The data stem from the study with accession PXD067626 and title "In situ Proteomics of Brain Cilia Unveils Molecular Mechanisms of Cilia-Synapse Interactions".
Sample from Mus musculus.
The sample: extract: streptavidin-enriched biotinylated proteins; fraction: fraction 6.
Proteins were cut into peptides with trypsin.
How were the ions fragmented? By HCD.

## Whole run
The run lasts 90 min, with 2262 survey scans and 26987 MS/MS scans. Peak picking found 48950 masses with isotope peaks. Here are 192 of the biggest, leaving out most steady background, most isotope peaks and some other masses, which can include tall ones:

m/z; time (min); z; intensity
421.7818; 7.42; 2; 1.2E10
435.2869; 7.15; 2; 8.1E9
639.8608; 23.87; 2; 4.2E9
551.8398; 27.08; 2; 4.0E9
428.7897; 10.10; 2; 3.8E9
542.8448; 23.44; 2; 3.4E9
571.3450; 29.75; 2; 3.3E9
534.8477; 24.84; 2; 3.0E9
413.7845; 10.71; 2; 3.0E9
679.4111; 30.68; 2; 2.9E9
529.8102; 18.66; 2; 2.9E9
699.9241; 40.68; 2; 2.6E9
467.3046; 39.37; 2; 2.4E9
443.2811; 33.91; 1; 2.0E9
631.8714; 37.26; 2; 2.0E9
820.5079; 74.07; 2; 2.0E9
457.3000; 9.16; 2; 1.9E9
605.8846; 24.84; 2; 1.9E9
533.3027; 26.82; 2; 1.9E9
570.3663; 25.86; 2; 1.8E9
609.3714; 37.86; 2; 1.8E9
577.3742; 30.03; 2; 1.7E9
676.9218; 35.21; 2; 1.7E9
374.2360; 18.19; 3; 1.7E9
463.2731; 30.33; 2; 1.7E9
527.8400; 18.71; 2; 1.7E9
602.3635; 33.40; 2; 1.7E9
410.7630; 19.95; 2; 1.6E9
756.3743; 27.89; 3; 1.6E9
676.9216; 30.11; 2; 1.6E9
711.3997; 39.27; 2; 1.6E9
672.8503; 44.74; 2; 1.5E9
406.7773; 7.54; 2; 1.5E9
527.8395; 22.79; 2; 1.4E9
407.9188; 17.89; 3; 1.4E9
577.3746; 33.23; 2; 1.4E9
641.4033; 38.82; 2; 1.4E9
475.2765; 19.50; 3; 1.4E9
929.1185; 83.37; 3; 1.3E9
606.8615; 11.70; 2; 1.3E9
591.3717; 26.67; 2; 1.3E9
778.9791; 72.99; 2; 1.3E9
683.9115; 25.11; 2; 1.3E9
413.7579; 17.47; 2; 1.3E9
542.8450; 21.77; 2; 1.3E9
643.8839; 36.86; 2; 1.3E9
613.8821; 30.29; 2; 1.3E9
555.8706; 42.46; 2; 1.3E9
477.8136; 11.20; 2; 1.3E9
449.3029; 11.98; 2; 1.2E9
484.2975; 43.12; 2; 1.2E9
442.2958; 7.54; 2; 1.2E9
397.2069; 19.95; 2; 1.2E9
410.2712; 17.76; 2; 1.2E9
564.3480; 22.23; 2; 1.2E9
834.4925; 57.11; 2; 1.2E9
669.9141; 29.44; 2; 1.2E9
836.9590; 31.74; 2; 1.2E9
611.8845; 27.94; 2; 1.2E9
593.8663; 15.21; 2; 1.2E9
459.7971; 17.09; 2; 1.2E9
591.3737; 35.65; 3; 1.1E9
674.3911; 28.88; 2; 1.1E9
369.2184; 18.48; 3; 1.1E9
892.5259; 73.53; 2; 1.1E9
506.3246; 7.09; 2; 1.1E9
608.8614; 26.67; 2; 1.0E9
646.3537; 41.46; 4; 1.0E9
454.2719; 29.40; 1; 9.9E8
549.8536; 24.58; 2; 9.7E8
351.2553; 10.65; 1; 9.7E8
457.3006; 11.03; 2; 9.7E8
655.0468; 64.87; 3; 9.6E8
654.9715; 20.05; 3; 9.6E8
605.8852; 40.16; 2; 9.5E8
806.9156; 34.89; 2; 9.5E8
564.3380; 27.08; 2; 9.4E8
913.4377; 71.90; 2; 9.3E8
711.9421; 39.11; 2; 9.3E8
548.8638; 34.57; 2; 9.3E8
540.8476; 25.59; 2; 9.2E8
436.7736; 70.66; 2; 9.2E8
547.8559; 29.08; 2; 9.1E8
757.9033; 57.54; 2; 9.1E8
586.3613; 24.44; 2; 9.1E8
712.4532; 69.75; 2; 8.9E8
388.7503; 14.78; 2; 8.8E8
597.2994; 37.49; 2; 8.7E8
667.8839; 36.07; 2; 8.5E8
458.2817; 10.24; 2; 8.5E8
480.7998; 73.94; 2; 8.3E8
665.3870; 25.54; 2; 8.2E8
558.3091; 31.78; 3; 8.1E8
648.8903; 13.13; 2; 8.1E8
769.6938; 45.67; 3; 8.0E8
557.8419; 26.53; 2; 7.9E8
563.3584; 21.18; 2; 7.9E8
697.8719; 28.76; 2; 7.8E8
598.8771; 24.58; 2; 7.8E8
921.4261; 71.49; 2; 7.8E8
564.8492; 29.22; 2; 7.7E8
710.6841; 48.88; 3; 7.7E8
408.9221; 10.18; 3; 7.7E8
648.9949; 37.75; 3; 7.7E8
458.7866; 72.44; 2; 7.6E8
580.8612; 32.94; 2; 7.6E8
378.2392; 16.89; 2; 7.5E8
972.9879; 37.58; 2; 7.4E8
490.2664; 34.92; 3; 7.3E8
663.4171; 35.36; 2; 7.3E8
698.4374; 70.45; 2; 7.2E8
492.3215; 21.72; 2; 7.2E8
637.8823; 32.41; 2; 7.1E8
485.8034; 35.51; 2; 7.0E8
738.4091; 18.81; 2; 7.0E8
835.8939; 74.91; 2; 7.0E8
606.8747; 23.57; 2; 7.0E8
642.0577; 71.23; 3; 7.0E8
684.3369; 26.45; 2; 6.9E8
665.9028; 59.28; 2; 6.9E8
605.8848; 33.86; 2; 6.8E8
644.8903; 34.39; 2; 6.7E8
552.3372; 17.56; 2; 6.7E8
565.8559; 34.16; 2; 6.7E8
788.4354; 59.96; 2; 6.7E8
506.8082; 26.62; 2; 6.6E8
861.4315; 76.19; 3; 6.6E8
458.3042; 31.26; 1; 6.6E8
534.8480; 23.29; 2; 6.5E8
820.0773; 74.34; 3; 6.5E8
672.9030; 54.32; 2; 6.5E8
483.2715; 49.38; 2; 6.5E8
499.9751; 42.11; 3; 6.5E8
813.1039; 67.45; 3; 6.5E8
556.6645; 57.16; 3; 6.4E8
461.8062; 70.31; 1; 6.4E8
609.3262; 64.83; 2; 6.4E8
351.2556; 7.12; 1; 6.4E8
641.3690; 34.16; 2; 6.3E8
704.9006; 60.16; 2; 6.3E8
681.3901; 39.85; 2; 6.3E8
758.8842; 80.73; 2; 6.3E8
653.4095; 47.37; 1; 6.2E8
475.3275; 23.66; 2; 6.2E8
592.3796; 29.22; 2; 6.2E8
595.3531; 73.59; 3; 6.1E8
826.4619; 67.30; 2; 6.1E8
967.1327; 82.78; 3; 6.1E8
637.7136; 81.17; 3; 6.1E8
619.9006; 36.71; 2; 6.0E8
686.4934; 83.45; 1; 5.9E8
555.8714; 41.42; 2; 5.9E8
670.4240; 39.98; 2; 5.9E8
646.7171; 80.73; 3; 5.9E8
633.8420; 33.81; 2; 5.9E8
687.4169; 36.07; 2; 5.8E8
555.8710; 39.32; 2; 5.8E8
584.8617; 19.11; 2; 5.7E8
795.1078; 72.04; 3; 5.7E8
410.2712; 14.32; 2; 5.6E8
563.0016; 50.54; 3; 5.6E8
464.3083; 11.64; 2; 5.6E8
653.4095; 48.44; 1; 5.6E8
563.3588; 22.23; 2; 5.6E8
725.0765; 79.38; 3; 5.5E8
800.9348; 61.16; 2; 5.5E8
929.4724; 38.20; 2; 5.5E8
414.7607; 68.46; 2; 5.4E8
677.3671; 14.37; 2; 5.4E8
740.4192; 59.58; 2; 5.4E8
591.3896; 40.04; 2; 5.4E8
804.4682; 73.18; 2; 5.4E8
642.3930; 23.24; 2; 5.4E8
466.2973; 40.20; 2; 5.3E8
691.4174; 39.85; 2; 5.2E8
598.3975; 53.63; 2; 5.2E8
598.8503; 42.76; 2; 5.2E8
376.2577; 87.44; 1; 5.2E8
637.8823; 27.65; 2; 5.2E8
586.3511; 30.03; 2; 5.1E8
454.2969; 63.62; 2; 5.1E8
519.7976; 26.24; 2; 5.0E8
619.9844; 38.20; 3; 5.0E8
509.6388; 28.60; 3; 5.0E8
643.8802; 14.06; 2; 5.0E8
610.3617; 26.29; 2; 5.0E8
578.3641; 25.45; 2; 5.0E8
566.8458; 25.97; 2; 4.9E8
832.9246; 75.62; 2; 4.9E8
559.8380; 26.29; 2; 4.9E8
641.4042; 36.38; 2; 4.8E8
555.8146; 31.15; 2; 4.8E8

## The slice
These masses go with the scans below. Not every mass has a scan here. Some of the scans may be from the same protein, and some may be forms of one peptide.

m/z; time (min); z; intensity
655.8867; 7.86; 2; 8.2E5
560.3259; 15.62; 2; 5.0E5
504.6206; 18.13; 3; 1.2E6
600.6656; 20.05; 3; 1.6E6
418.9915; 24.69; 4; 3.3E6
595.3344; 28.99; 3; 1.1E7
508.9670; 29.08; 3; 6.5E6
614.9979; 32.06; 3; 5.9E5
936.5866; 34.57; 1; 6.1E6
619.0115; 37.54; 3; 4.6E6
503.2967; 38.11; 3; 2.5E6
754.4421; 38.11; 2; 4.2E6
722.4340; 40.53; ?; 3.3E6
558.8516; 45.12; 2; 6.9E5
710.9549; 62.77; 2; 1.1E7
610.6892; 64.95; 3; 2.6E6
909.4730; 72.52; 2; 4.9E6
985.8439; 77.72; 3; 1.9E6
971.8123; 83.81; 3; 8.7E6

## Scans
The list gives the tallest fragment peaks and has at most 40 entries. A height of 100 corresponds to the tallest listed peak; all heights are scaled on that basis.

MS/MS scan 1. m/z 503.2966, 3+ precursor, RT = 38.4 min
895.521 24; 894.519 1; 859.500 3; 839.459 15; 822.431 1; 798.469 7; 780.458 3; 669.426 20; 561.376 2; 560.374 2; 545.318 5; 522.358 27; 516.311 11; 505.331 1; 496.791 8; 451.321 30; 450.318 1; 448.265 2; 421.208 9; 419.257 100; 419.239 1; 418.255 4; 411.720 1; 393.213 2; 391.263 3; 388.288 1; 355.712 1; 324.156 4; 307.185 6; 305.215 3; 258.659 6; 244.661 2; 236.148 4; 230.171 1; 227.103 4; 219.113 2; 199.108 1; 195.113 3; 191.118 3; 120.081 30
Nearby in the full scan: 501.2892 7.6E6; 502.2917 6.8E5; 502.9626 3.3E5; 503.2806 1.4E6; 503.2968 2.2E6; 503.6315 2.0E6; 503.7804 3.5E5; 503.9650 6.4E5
Possible peptides:
- [+304.2071]-NPPPEFAK[+304.2071], very high, 99%
Protein: Importin subunit alpha-7 (Kpna6, O35345)
What each peak is: 419.257 [b1+]; 120.081 [immonium F]; 451.321 [y1+]; 522.358 [y2+]; 895.521 [y5+]; 669.426 [y3+]; 839.459 [b5+]; 516.311 [b2+]; 421.208 [PPPE internal]; 496.791 [y6++]; 798.469 [y4+]; 545.318 [y7++]; 324.156 [PPE internal]; 227.103 [PE internal]; 780.458 [y4-H2O+]; 191.118 [FA-CO internal]; 305.215 [whole tag]; 195.113 [PP internal]; 391.263 [a1+]; 219.113 [FA internal]; 448.265 [y5++]; 822.431 [b5-NH3+]; 199.108 [PE-CO internal]; 505.331 [y2-NH3+]

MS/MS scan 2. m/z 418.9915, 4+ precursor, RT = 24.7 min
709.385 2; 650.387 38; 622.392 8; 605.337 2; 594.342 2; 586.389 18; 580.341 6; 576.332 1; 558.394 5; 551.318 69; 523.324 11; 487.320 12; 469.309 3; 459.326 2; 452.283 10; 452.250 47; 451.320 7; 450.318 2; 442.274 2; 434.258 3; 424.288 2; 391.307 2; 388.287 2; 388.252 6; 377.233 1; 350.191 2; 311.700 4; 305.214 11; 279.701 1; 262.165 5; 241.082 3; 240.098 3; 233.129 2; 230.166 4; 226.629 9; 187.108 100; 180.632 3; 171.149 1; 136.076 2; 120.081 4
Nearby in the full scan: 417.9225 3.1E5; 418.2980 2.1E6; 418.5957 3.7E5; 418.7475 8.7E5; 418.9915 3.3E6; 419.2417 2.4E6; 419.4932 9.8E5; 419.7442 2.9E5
Possible peptides:
- [+304.2071]-EHQIC[+57.0215]IHK[+304.2071], high, 90%
Protein: Autophagy-related protein 9A (Atg9a, Q68FE2)
What each peak is: 305.214 [whole tag]; 451.320 [y1+]; 434.258 [b1+]; 350.191 [b3++]

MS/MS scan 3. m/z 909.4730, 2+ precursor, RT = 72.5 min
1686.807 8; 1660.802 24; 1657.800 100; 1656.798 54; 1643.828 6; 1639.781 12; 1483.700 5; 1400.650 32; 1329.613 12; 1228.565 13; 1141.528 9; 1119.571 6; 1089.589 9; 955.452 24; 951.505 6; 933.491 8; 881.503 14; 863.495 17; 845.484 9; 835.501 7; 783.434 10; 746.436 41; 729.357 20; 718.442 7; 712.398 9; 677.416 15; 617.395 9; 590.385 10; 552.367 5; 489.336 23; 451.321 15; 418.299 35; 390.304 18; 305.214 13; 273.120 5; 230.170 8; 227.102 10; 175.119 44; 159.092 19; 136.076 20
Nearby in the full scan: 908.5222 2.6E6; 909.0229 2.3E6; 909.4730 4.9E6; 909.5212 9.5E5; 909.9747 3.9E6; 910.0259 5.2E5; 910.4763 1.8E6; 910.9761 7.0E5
Possible peptides:
- [+304.2071]-LATSWPEYYIDR, very high, 99%
Protein: Disheveled-associated activator of morphogenesis 2 (Daam2, Q80U19)
What each peak is: 175.119 [y1+]; 418.299 [b1+]; 1400.650 [y11+]; 955.452 [y7+]; 489.336 [b2+]; 729.357 [y5+]; 136.076 [immonium Y]; 159.092 [immonium W]; 390.304 [a1+]; 863.495 [b5+]; 677.416 [b4+]; 305.214 [whole tag]; 1228.565 [y9+]; 1329.613 [y10+]; 227.102 [PE internal]; 590.385 [b3+]; 1089.589 [b7+]; 1141.528 [y8+]; 845.484 [b5-H2O+]; 835.501 [a5+]; 1643.828 [b11+]; 273.120 [y2-NH3+]

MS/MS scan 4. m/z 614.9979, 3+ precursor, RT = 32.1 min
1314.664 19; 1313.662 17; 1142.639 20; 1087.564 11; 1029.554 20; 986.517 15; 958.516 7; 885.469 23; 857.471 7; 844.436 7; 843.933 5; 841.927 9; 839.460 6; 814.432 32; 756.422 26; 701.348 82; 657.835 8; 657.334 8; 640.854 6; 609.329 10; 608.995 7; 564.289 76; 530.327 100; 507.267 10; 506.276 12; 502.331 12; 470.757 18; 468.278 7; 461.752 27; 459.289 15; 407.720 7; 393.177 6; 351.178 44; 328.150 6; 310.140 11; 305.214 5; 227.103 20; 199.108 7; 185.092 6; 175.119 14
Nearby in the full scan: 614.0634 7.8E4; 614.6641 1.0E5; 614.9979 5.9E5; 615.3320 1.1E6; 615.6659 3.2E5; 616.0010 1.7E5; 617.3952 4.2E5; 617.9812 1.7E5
Possible peptides:
- [+304.2071]-PGAPETTALHGGFQR, very high, 99%
Protein: Autophagy-related protein 9A (Atg9a, Q68FE2)
What each peak is: 530.327 [b3+]; 701.348 [y6+]; 564.289 [y5+]; 351.178 [y6++]; 814.432 [y7+]; 756.422 [b5+]; 885.469 [y8+]; 1029.554 [b8+]; 1142.639 [b9+]; 227.103 [PE internal]; 1314.664 [y12+ M+1]; 1313.662 [y12+]; 459.289 [b2+]; 986.517 [y9+]; 175.119 [y1+]; 502.331 [a3+]; 1087.564 [y10+]; 310.140 [PET-H2O internal]; 507.267 [y4+]; 609.329 [prec-H2O+++ M+1]; 657.835 [y12++ M+1]; 657.334 [y12++]; 857.471 [b6+]; 608.995 [prec-H2O+++]; 199.108 [PE-CO internal]; 958.516 [b7+]; 407.720 [y7++]; 839.460 [b6-H2O+]; 328.150 [PET internal]; 305.214 [whole tag]

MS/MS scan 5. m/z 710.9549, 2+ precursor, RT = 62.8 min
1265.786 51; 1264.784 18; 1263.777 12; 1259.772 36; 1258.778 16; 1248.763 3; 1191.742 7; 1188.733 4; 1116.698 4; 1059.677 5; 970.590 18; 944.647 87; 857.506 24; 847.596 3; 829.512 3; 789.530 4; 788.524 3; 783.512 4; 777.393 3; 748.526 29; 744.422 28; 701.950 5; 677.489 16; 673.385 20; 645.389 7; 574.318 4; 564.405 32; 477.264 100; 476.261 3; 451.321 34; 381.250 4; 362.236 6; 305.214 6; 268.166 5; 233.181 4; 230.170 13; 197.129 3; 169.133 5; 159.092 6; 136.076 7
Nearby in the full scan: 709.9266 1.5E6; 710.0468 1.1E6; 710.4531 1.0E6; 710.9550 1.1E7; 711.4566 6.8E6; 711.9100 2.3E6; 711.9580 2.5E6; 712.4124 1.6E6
Possible peptides:
- [+304.2071]-GDPVAILK[+304.2071], very high, 99%
Protein: Ribosome-binding protein 1 (Rrbp1, Q99PL5)
What each peak is: 477.264 [b2+]; 944.647 [y6+]; 451.321 [y1+]; 564.405 [y2+]; 748.526 [y4+]; 744.422 [b5+]; 857.506 [b6+]; 673.385 [b4+]; 970.590 [b7+]; 677.489 [y3+]; 645.389 [a4+]; 305.214 [whole tag]; 362.236 [b1+]; 169.133 [PV-CO internal]; 701.950 [prec-H2O++]; 268.166 [PVA internal]; 1059.677 [y7+]; 381.250 [PVAI internal]; 574.318 [b3+]; 829.512 [a6+]; 197.129 [PV internal]; 847.596 [y5+]

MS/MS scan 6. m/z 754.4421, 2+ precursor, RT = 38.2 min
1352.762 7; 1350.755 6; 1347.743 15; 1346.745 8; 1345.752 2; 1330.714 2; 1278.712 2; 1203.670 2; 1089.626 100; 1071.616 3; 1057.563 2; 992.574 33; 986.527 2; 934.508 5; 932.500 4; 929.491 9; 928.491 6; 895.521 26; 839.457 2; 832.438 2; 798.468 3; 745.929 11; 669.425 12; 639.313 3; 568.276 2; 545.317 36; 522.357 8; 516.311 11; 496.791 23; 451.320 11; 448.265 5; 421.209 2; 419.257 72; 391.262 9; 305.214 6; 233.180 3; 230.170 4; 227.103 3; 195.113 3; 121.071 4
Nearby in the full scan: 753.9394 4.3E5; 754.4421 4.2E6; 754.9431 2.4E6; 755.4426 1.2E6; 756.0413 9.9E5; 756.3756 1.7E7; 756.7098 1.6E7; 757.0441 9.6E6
The same neutral mass as scan 1, in a different charge state and at about the same time. Recurring here: scan 1's y1+, y2+, y3+, y4+, y5+, y5++, y6++ and y7++.
Possible peptides:
- [+304.2071]-NPPPEFAK[+304.2071], very high, 99%
Protein: Importin subunit alpha-7 (Kpna6, O35345)
What each peak is: 1089.626 [y7+]; 419.257 [b1+]; 545.317 [y7++]; 992.574 [y6+]; 895.521 [y5+]; 496.791 [y6++]; 669.425 [y3+]; 516.311 [b2+]; 745.929 [prec-NH3++]; 451.320 [y1+]; 391.262 [a1+]; 522.357 [y2+]; 305.214 [whole tag]; 448.265 [y5++]; 1071.616 [y7-H2O+]; 195.113 [PP internal]; 639.313 [PPPEFA internal]; 227.103 [PE internal]; 798.468 [y4+]; 421.209 [PPPE internal]; 568.276 [PPPEF internal]; 839.457 [b5+]; 986.527 [b6+]; 1057.563 [b7+]

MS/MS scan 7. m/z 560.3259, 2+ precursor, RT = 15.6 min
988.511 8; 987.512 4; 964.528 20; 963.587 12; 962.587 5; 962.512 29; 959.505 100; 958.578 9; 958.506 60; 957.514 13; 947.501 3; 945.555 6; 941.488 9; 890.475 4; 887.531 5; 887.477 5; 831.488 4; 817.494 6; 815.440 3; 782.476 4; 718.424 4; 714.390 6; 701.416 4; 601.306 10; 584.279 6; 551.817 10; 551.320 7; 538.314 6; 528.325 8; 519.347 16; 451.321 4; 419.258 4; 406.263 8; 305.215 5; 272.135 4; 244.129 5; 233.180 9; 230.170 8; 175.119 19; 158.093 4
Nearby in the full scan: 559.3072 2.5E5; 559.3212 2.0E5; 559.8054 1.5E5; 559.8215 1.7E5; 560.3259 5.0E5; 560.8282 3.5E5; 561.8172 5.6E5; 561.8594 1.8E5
Possible peptides:
- [+304.2071]-TLPTNNR, high, 95%
Protein: Testis-expressed protein 10 (Tex10, Q3URQ0)
What each peak is: 175.119 [y1+]; 519.347 [b2+]; 601.306 [y5+]; 551.817 [prec-NH3++]; 406.263 [b1+]; 551.320 [prec-H2O++]; 584.279 [y5-NH3+]; 714.390 [y6+]; 305.215 [whole tag]; 158.093 [y1-NH3+]; 272.135 [y2-NH3+]; 831.488 [b5+]

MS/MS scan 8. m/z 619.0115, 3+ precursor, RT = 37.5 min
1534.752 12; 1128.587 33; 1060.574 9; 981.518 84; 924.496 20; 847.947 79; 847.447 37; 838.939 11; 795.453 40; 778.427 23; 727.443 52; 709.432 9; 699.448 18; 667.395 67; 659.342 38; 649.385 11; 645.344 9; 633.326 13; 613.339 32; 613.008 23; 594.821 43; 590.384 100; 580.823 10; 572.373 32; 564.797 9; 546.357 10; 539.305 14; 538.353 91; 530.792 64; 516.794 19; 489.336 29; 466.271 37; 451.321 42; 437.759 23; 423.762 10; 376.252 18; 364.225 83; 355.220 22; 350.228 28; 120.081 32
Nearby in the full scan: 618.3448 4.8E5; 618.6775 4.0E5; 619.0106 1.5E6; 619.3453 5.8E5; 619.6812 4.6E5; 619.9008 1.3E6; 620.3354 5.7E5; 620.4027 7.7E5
Possible peptides:
- [+304.2071]-ALTHFGEQESK[+304.2071], very high, 99%
Protein: Disheveled-associated activator of morphogenesis 2 (Daam2, Q80U19)
What each peak is: 590.384 [b3+]; 538.353 [y2+]; 981.518 [y6+]; 364.225 [b4++]; 667.395 [y3+]; 530.792 [b7++]; 727.443 [b4+]; 594.821 [b8++]; 451.321 [y1+]; 795.453 [y4+]; 659.342 [b9++]; 466.271 [b6++]; 1128.587 [y7+]; 120.081 [immonium F]; 572.373 [b3-H2O+]; 613.339 [prec-NH3+++]; 489.336 [b2+]; 437.759 [b5++]; 613.008 [prec-H2O+++]; 778.427 [y4-NH3+]; 355.220 [b4-H2O++]; 924.496 [y5+]; 699.448 [a4+]; 376.252 [b1+]; 633.326 [y8++]; 649.385 [y3-H2O+]; 1060.574 [b7+]; 564.797 [y7++]; 709.432 [b4-H2O+]

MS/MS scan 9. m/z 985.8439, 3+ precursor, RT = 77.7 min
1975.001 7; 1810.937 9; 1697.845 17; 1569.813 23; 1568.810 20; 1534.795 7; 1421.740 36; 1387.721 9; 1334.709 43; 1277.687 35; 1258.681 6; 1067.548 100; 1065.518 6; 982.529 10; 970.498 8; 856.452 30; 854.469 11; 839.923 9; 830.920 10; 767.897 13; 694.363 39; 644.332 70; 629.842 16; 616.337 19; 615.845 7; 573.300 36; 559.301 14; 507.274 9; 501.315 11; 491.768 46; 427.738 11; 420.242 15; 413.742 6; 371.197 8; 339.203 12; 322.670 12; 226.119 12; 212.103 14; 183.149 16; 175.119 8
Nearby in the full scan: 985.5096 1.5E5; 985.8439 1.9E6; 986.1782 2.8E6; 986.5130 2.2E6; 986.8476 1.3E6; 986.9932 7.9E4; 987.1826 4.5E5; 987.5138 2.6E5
Possible peptides:
- [+304.2071]-DSHPLQYLEFSGPIPNPEELNVR, very high, 99%
Protein: Disheveled-associated activator of morphogenesis 2 (Daam2, Q80U19)
What each peak is: 1067.548 [y9+]; 644.332 [b3+]; 491.768 [b6++]; 1334.709 [y12+]; 694.363 [b9++]; 573.300 [b7++]; 1421.740 [y13+]; 1277.687 [y11+]; 856.452 [y7+]; 1569.813 [y14+ M+1]; 1568.810 [y14+]; 616.337 [a3+]; 1697.845 [y15+]; 629.842 [b8++]; 420.242 [b1+]; 212.103 [PN internal]; 767.897 [b10++]; 322.670 [b3++]; 339.203 [PLQ internal]; 854.469 [b5+]; 427.738 [b5++]; 501.315 [y4+]; 982.529 [b6+]; 830.920 [b12-H2O++]; 507.274 [b2+]; 1810.937 [y16+]; 1387.721 [b9+]; 839.923 [b12++]; 371.197 [b4++]; 970.498 [y8+]; 175.119 [y1+]; 1534.795 [b10+]; 1258.681 [b8+]

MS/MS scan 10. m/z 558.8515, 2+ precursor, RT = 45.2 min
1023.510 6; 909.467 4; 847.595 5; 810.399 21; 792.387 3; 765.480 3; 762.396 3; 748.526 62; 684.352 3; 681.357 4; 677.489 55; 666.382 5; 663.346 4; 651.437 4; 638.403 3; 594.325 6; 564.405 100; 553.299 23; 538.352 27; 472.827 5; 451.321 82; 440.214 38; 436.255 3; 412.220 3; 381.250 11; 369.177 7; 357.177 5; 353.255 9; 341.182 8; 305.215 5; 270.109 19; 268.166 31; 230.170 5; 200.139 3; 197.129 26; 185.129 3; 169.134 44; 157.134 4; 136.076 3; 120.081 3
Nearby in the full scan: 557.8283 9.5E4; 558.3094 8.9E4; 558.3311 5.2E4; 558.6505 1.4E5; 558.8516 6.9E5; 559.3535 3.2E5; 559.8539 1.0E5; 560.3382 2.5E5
Against scan 5, this peptide measures about 304.21 Da lighter. Recurring here: that scan's y1+, y2+, y3+, y4+ and y5+. Shifted by that mass: scan 5's b3+ to 270.109, b4+ to 369.177, b5+ to 440.214, b6+ to 553.299, b7+ to 666.382.
Possible peptides:
- GDPVAILK[+304.2071], very high, 99%
Protein: Ribosome-binding protein 1 (Rrbp1, Q99PL5)
What each peak is: 564.405 [y2+]; 451.321 [y1+]; 748.526 [y4+]; 677.489 [y3+]; 169.134 [PV-CO internal]; 440.214 [b5+]; 268.166 [PVA internal]; 197.129 [PV internal]; 553.299 [b6+]; 270.109 [b3+]; 381.250 [PVAI internal]; 341.182 [a4+]; 369.177 [b4+]; 847.595 [y5+]; 472.827 [y6++]; 666.382 [b7+]; 305.215 [whole tag]; 157.134 [AI-CO internal]; 412.220 [a5+]; 185.129 [AI internal]

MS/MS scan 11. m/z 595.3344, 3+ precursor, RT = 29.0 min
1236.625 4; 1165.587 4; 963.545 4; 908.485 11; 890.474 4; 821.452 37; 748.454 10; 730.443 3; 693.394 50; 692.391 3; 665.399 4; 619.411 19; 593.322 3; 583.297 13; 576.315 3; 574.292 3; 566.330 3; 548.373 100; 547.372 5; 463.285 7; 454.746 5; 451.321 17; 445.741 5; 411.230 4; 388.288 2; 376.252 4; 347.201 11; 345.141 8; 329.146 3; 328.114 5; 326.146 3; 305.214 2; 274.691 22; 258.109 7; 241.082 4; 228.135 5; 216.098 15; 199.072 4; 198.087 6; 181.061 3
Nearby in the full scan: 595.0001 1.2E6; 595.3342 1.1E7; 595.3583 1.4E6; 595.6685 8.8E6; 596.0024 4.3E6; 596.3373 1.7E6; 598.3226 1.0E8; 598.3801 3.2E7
Possible peptides:
- [+304.2071]-ASMVQSQEAPK[+304.2071], very high, 99%
Protein: Ribosome-binding protein 1 (Rrbp1, Q99PL5)
What each peak is: 548.373 [y2+]; 693.394 [b4+]; 821.452 [b5+]; 274.691 [y2++]; 619.411 [y3+]; 451.321 [y1+]; 216.098 [QS internal]; 908.485 [b6+]; 748.454 [y4+]; 345.141 [SQE internal]; 258.109 [QE internal]; 463.285 [b2+]; 198.087 [QS-H2O internal]; 228.135 [VQ internal]; 376.252 [b1+]; 890.474 [b6-H2O+]; 1165.587 [b8+]; 1236.625 [b9+]; 665.399 [a4+]; 963.545 [y6+]; 730.443 [y4-H2O+]; 566.330 [a3+]; 576.315 [b3-H2O+]; 329.146 [QEA internal]; 305.214 [whole tag]

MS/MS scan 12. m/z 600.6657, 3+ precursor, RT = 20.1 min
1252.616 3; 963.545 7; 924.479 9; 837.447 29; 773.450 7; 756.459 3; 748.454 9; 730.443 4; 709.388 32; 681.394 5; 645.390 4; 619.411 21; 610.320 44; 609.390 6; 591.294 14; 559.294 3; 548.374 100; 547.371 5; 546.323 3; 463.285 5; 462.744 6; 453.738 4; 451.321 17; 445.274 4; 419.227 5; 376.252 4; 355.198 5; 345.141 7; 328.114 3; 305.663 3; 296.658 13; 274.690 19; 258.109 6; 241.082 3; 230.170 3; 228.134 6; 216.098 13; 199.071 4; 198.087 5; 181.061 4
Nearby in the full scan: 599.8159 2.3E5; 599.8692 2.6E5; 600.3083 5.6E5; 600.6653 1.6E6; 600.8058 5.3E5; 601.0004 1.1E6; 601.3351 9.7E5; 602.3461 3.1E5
Compared with scan 11, the neutral mass is about 15.99 Da heavier. Shared peaks include scan 11's b1+, b2+, y1+, y2+, y2++, y3+, y4+ and y6+. Shifted by that mass: that scan's b4+ to 709.388, b5+ to 837.447, b6+ to 924.479, b9+ to 1252.616.
Possible peptides:
- [+304.2071]-ASM[+15.9949]VQSQEAPK[+304.2071], very high, 99%
Protein: Ribosome-binding protein 1 (Rrbp1, Q99PL5)
What each peak is: 548.374 [y2+]; 610.320 [b3+]; 709.388 [b4+]; 837.447 [b5+]; 619.411 [y3+]; 274.690 [y2++]; 451.321 [y1+]; 216.098 [QS internal]; 748.454 [y4+]; 924.479 [b6+]; 345.141 [SQE internal]; 963.545 [y6+]; 773.450 [b5-CH4SO+]; 228.134 [VQ internal]; 258.109 [QE internal]; 463.285 [b2+]; 681.394 [a4+]; 198.087 [QS-H2O internal]; 645.390 [b4-CH4SO+]; 445.274 [b2-H2O+]; 730.443 [y4-H2O+]; 376.252 [b1+]; 1252.616 [b9+]; 546.323 [b3-CH4SO+]

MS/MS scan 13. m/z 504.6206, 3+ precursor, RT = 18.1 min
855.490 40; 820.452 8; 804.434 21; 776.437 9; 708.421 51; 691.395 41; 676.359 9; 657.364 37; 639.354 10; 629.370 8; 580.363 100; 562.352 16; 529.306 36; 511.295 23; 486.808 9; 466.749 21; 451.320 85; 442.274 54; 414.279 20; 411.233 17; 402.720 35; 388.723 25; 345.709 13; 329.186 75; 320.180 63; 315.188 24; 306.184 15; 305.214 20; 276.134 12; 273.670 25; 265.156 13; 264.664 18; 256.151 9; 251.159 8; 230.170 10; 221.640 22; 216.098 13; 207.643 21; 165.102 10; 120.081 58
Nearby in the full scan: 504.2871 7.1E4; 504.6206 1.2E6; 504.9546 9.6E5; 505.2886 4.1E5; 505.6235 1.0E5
Possible peptides:
- [+304.2071]-HSQFQEK[+304.2071], very high, 99%
Protein: SEC23-interacting protein (Sec23ip, G3X928)
What each peak is: 580.363 [y2+]; 451.320 [y1+]; 329.186 [b3++]; 320.180 [b3-H2O++]; 120.081 [immonium F]; 442.274 [b1+]; 708.421 [y3+]; 691.395 [y3-NH3+]; 855.490 [y4+]; 657.364 [b3+]; 529.306 [b2+]; 402.720 [b4++]; 511.295 [b2-H2O+]; 221.640 [b1++]; 466.749 [b5++]; 804.434 [b4+]; 305.214 [whole tag]; 414.279 [a1+]; 562.352 [y2-H2O+]; 216.098 [SQ internal]; 265.156 [b2++]; 345.709 [y3-H2O++]; 276.134 [QF internal]; 639.354 [b3-H2O+]; 256.151 [b2-H2O++]; 776.437 [a4+]; 629.370 [a3+]

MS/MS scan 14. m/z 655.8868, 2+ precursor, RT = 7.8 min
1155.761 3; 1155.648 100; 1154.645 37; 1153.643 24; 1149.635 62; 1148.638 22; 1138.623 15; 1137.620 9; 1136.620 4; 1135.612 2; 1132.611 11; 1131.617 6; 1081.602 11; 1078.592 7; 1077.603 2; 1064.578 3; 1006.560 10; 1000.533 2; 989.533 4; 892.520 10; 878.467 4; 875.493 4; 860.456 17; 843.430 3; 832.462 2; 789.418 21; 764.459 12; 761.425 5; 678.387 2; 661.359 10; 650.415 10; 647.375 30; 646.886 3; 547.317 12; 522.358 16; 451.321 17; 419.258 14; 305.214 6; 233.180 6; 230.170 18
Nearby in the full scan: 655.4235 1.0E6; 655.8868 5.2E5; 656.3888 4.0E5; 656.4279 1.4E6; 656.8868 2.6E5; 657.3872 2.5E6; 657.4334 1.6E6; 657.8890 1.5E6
Possible peptides:
- [+304.2071]-GGQNQAK[+304.2071], very high, 99%
Protein: Ribosome-binding protein 1 (Rrbp1, Q99PL5)
What each peak is: 647.375 [prec-NH3++]; 789.418 [b5+]; 451.321 [y1+]; 860.456 [b6+]; 522.358 [y2+]; 419.258 [b2+]; 547.317 [b3+]; 764.459 [y4+]; 650.415 [y3+]; 892.520 [y5+]; 661.359 [b4+]; 305.214 [whole tag]; 761.425 [a5+]; 875.493 [y5-NH3+]; 646.886 [prec-H2O++]; 843.430 [b6-NH3+]; 832.462 [a6+]

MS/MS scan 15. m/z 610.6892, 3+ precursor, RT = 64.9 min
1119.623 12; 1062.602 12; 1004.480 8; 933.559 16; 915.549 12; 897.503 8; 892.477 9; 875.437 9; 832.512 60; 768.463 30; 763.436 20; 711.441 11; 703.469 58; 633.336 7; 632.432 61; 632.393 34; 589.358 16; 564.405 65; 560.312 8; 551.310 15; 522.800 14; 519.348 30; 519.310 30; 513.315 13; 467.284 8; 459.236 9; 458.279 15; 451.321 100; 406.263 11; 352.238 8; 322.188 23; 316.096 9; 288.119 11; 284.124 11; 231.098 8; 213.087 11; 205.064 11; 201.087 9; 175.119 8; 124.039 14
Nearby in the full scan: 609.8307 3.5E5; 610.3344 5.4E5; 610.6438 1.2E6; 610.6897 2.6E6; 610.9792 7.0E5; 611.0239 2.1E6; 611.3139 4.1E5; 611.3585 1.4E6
Possible peptides:
- [+304.2071]-TILAETEGM[+15.9949]LK[+304.2071], very high, 99%
Protein: Ribosome-binding protein 1 (Rrbp1, Q99PL5)
What each peak is: 451.321 [y1+]; 564.405 [y2+]; 632.432 [b3+]; 832.512 [b5+]; 703.469 [b4+]; 519.348 [b2+]; 768.463 [y4+]; 589.358 [prec-CH4SO+++]; 933.559 [b6+]; 1062.602 [b7+]; 1119.623 [b8+]; 915.549 [b6-H2O+]; 205.064 [GM[+15.9949] internal]; 288.119 [TEG internal]; 213.087 [ET-H2O internal]; 711.441 [y3+]; 406.263 [b1+]; 201.087 [AE internal]; 231.098 [ET internal]; 897.503 [y5+]

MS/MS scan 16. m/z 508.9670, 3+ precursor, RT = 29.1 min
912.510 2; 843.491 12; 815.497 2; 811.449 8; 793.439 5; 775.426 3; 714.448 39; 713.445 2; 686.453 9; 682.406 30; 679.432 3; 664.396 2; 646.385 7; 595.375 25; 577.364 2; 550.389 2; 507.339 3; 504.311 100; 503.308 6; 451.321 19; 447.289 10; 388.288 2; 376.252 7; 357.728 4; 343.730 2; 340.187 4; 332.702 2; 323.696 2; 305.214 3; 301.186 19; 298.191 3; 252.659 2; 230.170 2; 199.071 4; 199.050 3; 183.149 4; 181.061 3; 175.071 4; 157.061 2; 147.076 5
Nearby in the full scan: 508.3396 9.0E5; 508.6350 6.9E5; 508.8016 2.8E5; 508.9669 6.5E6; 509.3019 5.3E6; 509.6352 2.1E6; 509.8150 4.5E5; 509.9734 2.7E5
Possible peptides:
- [+304.2071]-AAGPLESSGK[+304.2071], very high, 99%
Protein: Ribosome-binding protein 1 (Rrbp1, Q99PL5)
What each peak is: 504.311 [b3+]; 714.448 [b5+]; 682.406 [y4+]; 595.375 [y3+]; 451.321 [y1+]; 843.491 [b6+]; 447.289 [b2+]; 686.453 [a5+]; 811.449 [y5+]; 376.252 [b1+]; 793.439 [y5-H2O+]; 147.076 [SS-CO internal]; 340.187 [PLE internal]; 175.071 [SS internal]; 298.191 [y3++]; 305.214 [whole tag]; 664.396 [y4-H2O+]; 577.364 [y3-H2O+]; 815.497 [a6+]; 157.061 [SS-H2O internal]; 332.702 [y4-H2O++]; 912.510 [b7-H2O+]

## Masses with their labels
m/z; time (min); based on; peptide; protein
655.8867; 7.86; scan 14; [+304.2071]-GGQNQAK[+304.2071]; Rrbp1
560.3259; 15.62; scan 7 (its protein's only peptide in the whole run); [+304.2071]-TLPTNNR; Tex10 (rests on one peptide)
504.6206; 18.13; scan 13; [+304.2071]-HSQFQEK[+304.2071]; Sec23ip
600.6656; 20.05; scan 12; [+304.2071]-ASM[+15.9949]VQSQEAPK[+304.2071]; Rrbp1
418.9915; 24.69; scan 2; [+304.2071]-EHQIC[+57.0215]IHK[+304.2071]; Atg9a
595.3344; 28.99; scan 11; [+304.2071]-ASMVQSQEAPK[+304.2071]; Rrbp1
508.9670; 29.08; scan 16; [+304.2071]-AAGPLESSGK[+304.2071]; Rrbp1
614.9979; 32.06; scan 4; [+304.2071]-PGAPETTALHGGFQR; Atg9a
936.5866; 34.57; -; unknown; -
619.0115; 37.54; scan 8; [+304.2071]-ALTHFGEQESK[+304.2071]; Daam2
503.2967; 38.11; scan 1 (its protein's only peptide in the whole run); [+304.2071]-NPPPEFAK[+304.2071]; Kpna6 (rests on one peptide)
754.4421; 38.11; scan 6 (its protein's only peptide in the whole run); [+304.2071]-NPPPEFAK[+304.2071]; Kpna6 (rests on one peptide)
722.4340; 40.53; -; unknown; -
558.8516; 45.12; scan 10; GDPVAILK[+304.2071]; Rrbp1
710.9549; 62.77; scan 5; [+304.2071]-GDPVAILK[+304.2071]; Rrbp1
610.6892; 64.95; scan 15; [+304.2071]-TILAETEGM[+15.9949]LK[+304.2071]; Rrbp1
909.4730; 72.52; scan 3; [+304.2071]-LATSWPEYYIDR; Daam2
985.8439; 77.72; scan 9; [+304.2071]-DSHPLQYLEFSGPIPNPEELNVR; Daam2
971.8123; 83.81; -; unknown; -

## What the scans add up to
- Scans 2 and 4: 2 peptides of Autophagy-related protein 9A (Atg9a, Q68FE2). These scans cover residues 193-200 and 769-783 of its 839 residues.
- Scans 3, 8 and 9: 3 peptides of Disheveled-associated activator of morphogenesis 2 (Daam2, Q80U19). These scans cover residues 29-51, 94-105 and 989-999 of its 1115 residues.
- Scans 5, 10, 11, 12, 14, 15 and 16: 5 peptides of Ribosome-binding protein 1 (Rrbp1, Q99PL5). These scans cover residues 263-269, 813-823, 895-902, 1332-1342 and 1529-1538 of its 1605 residues.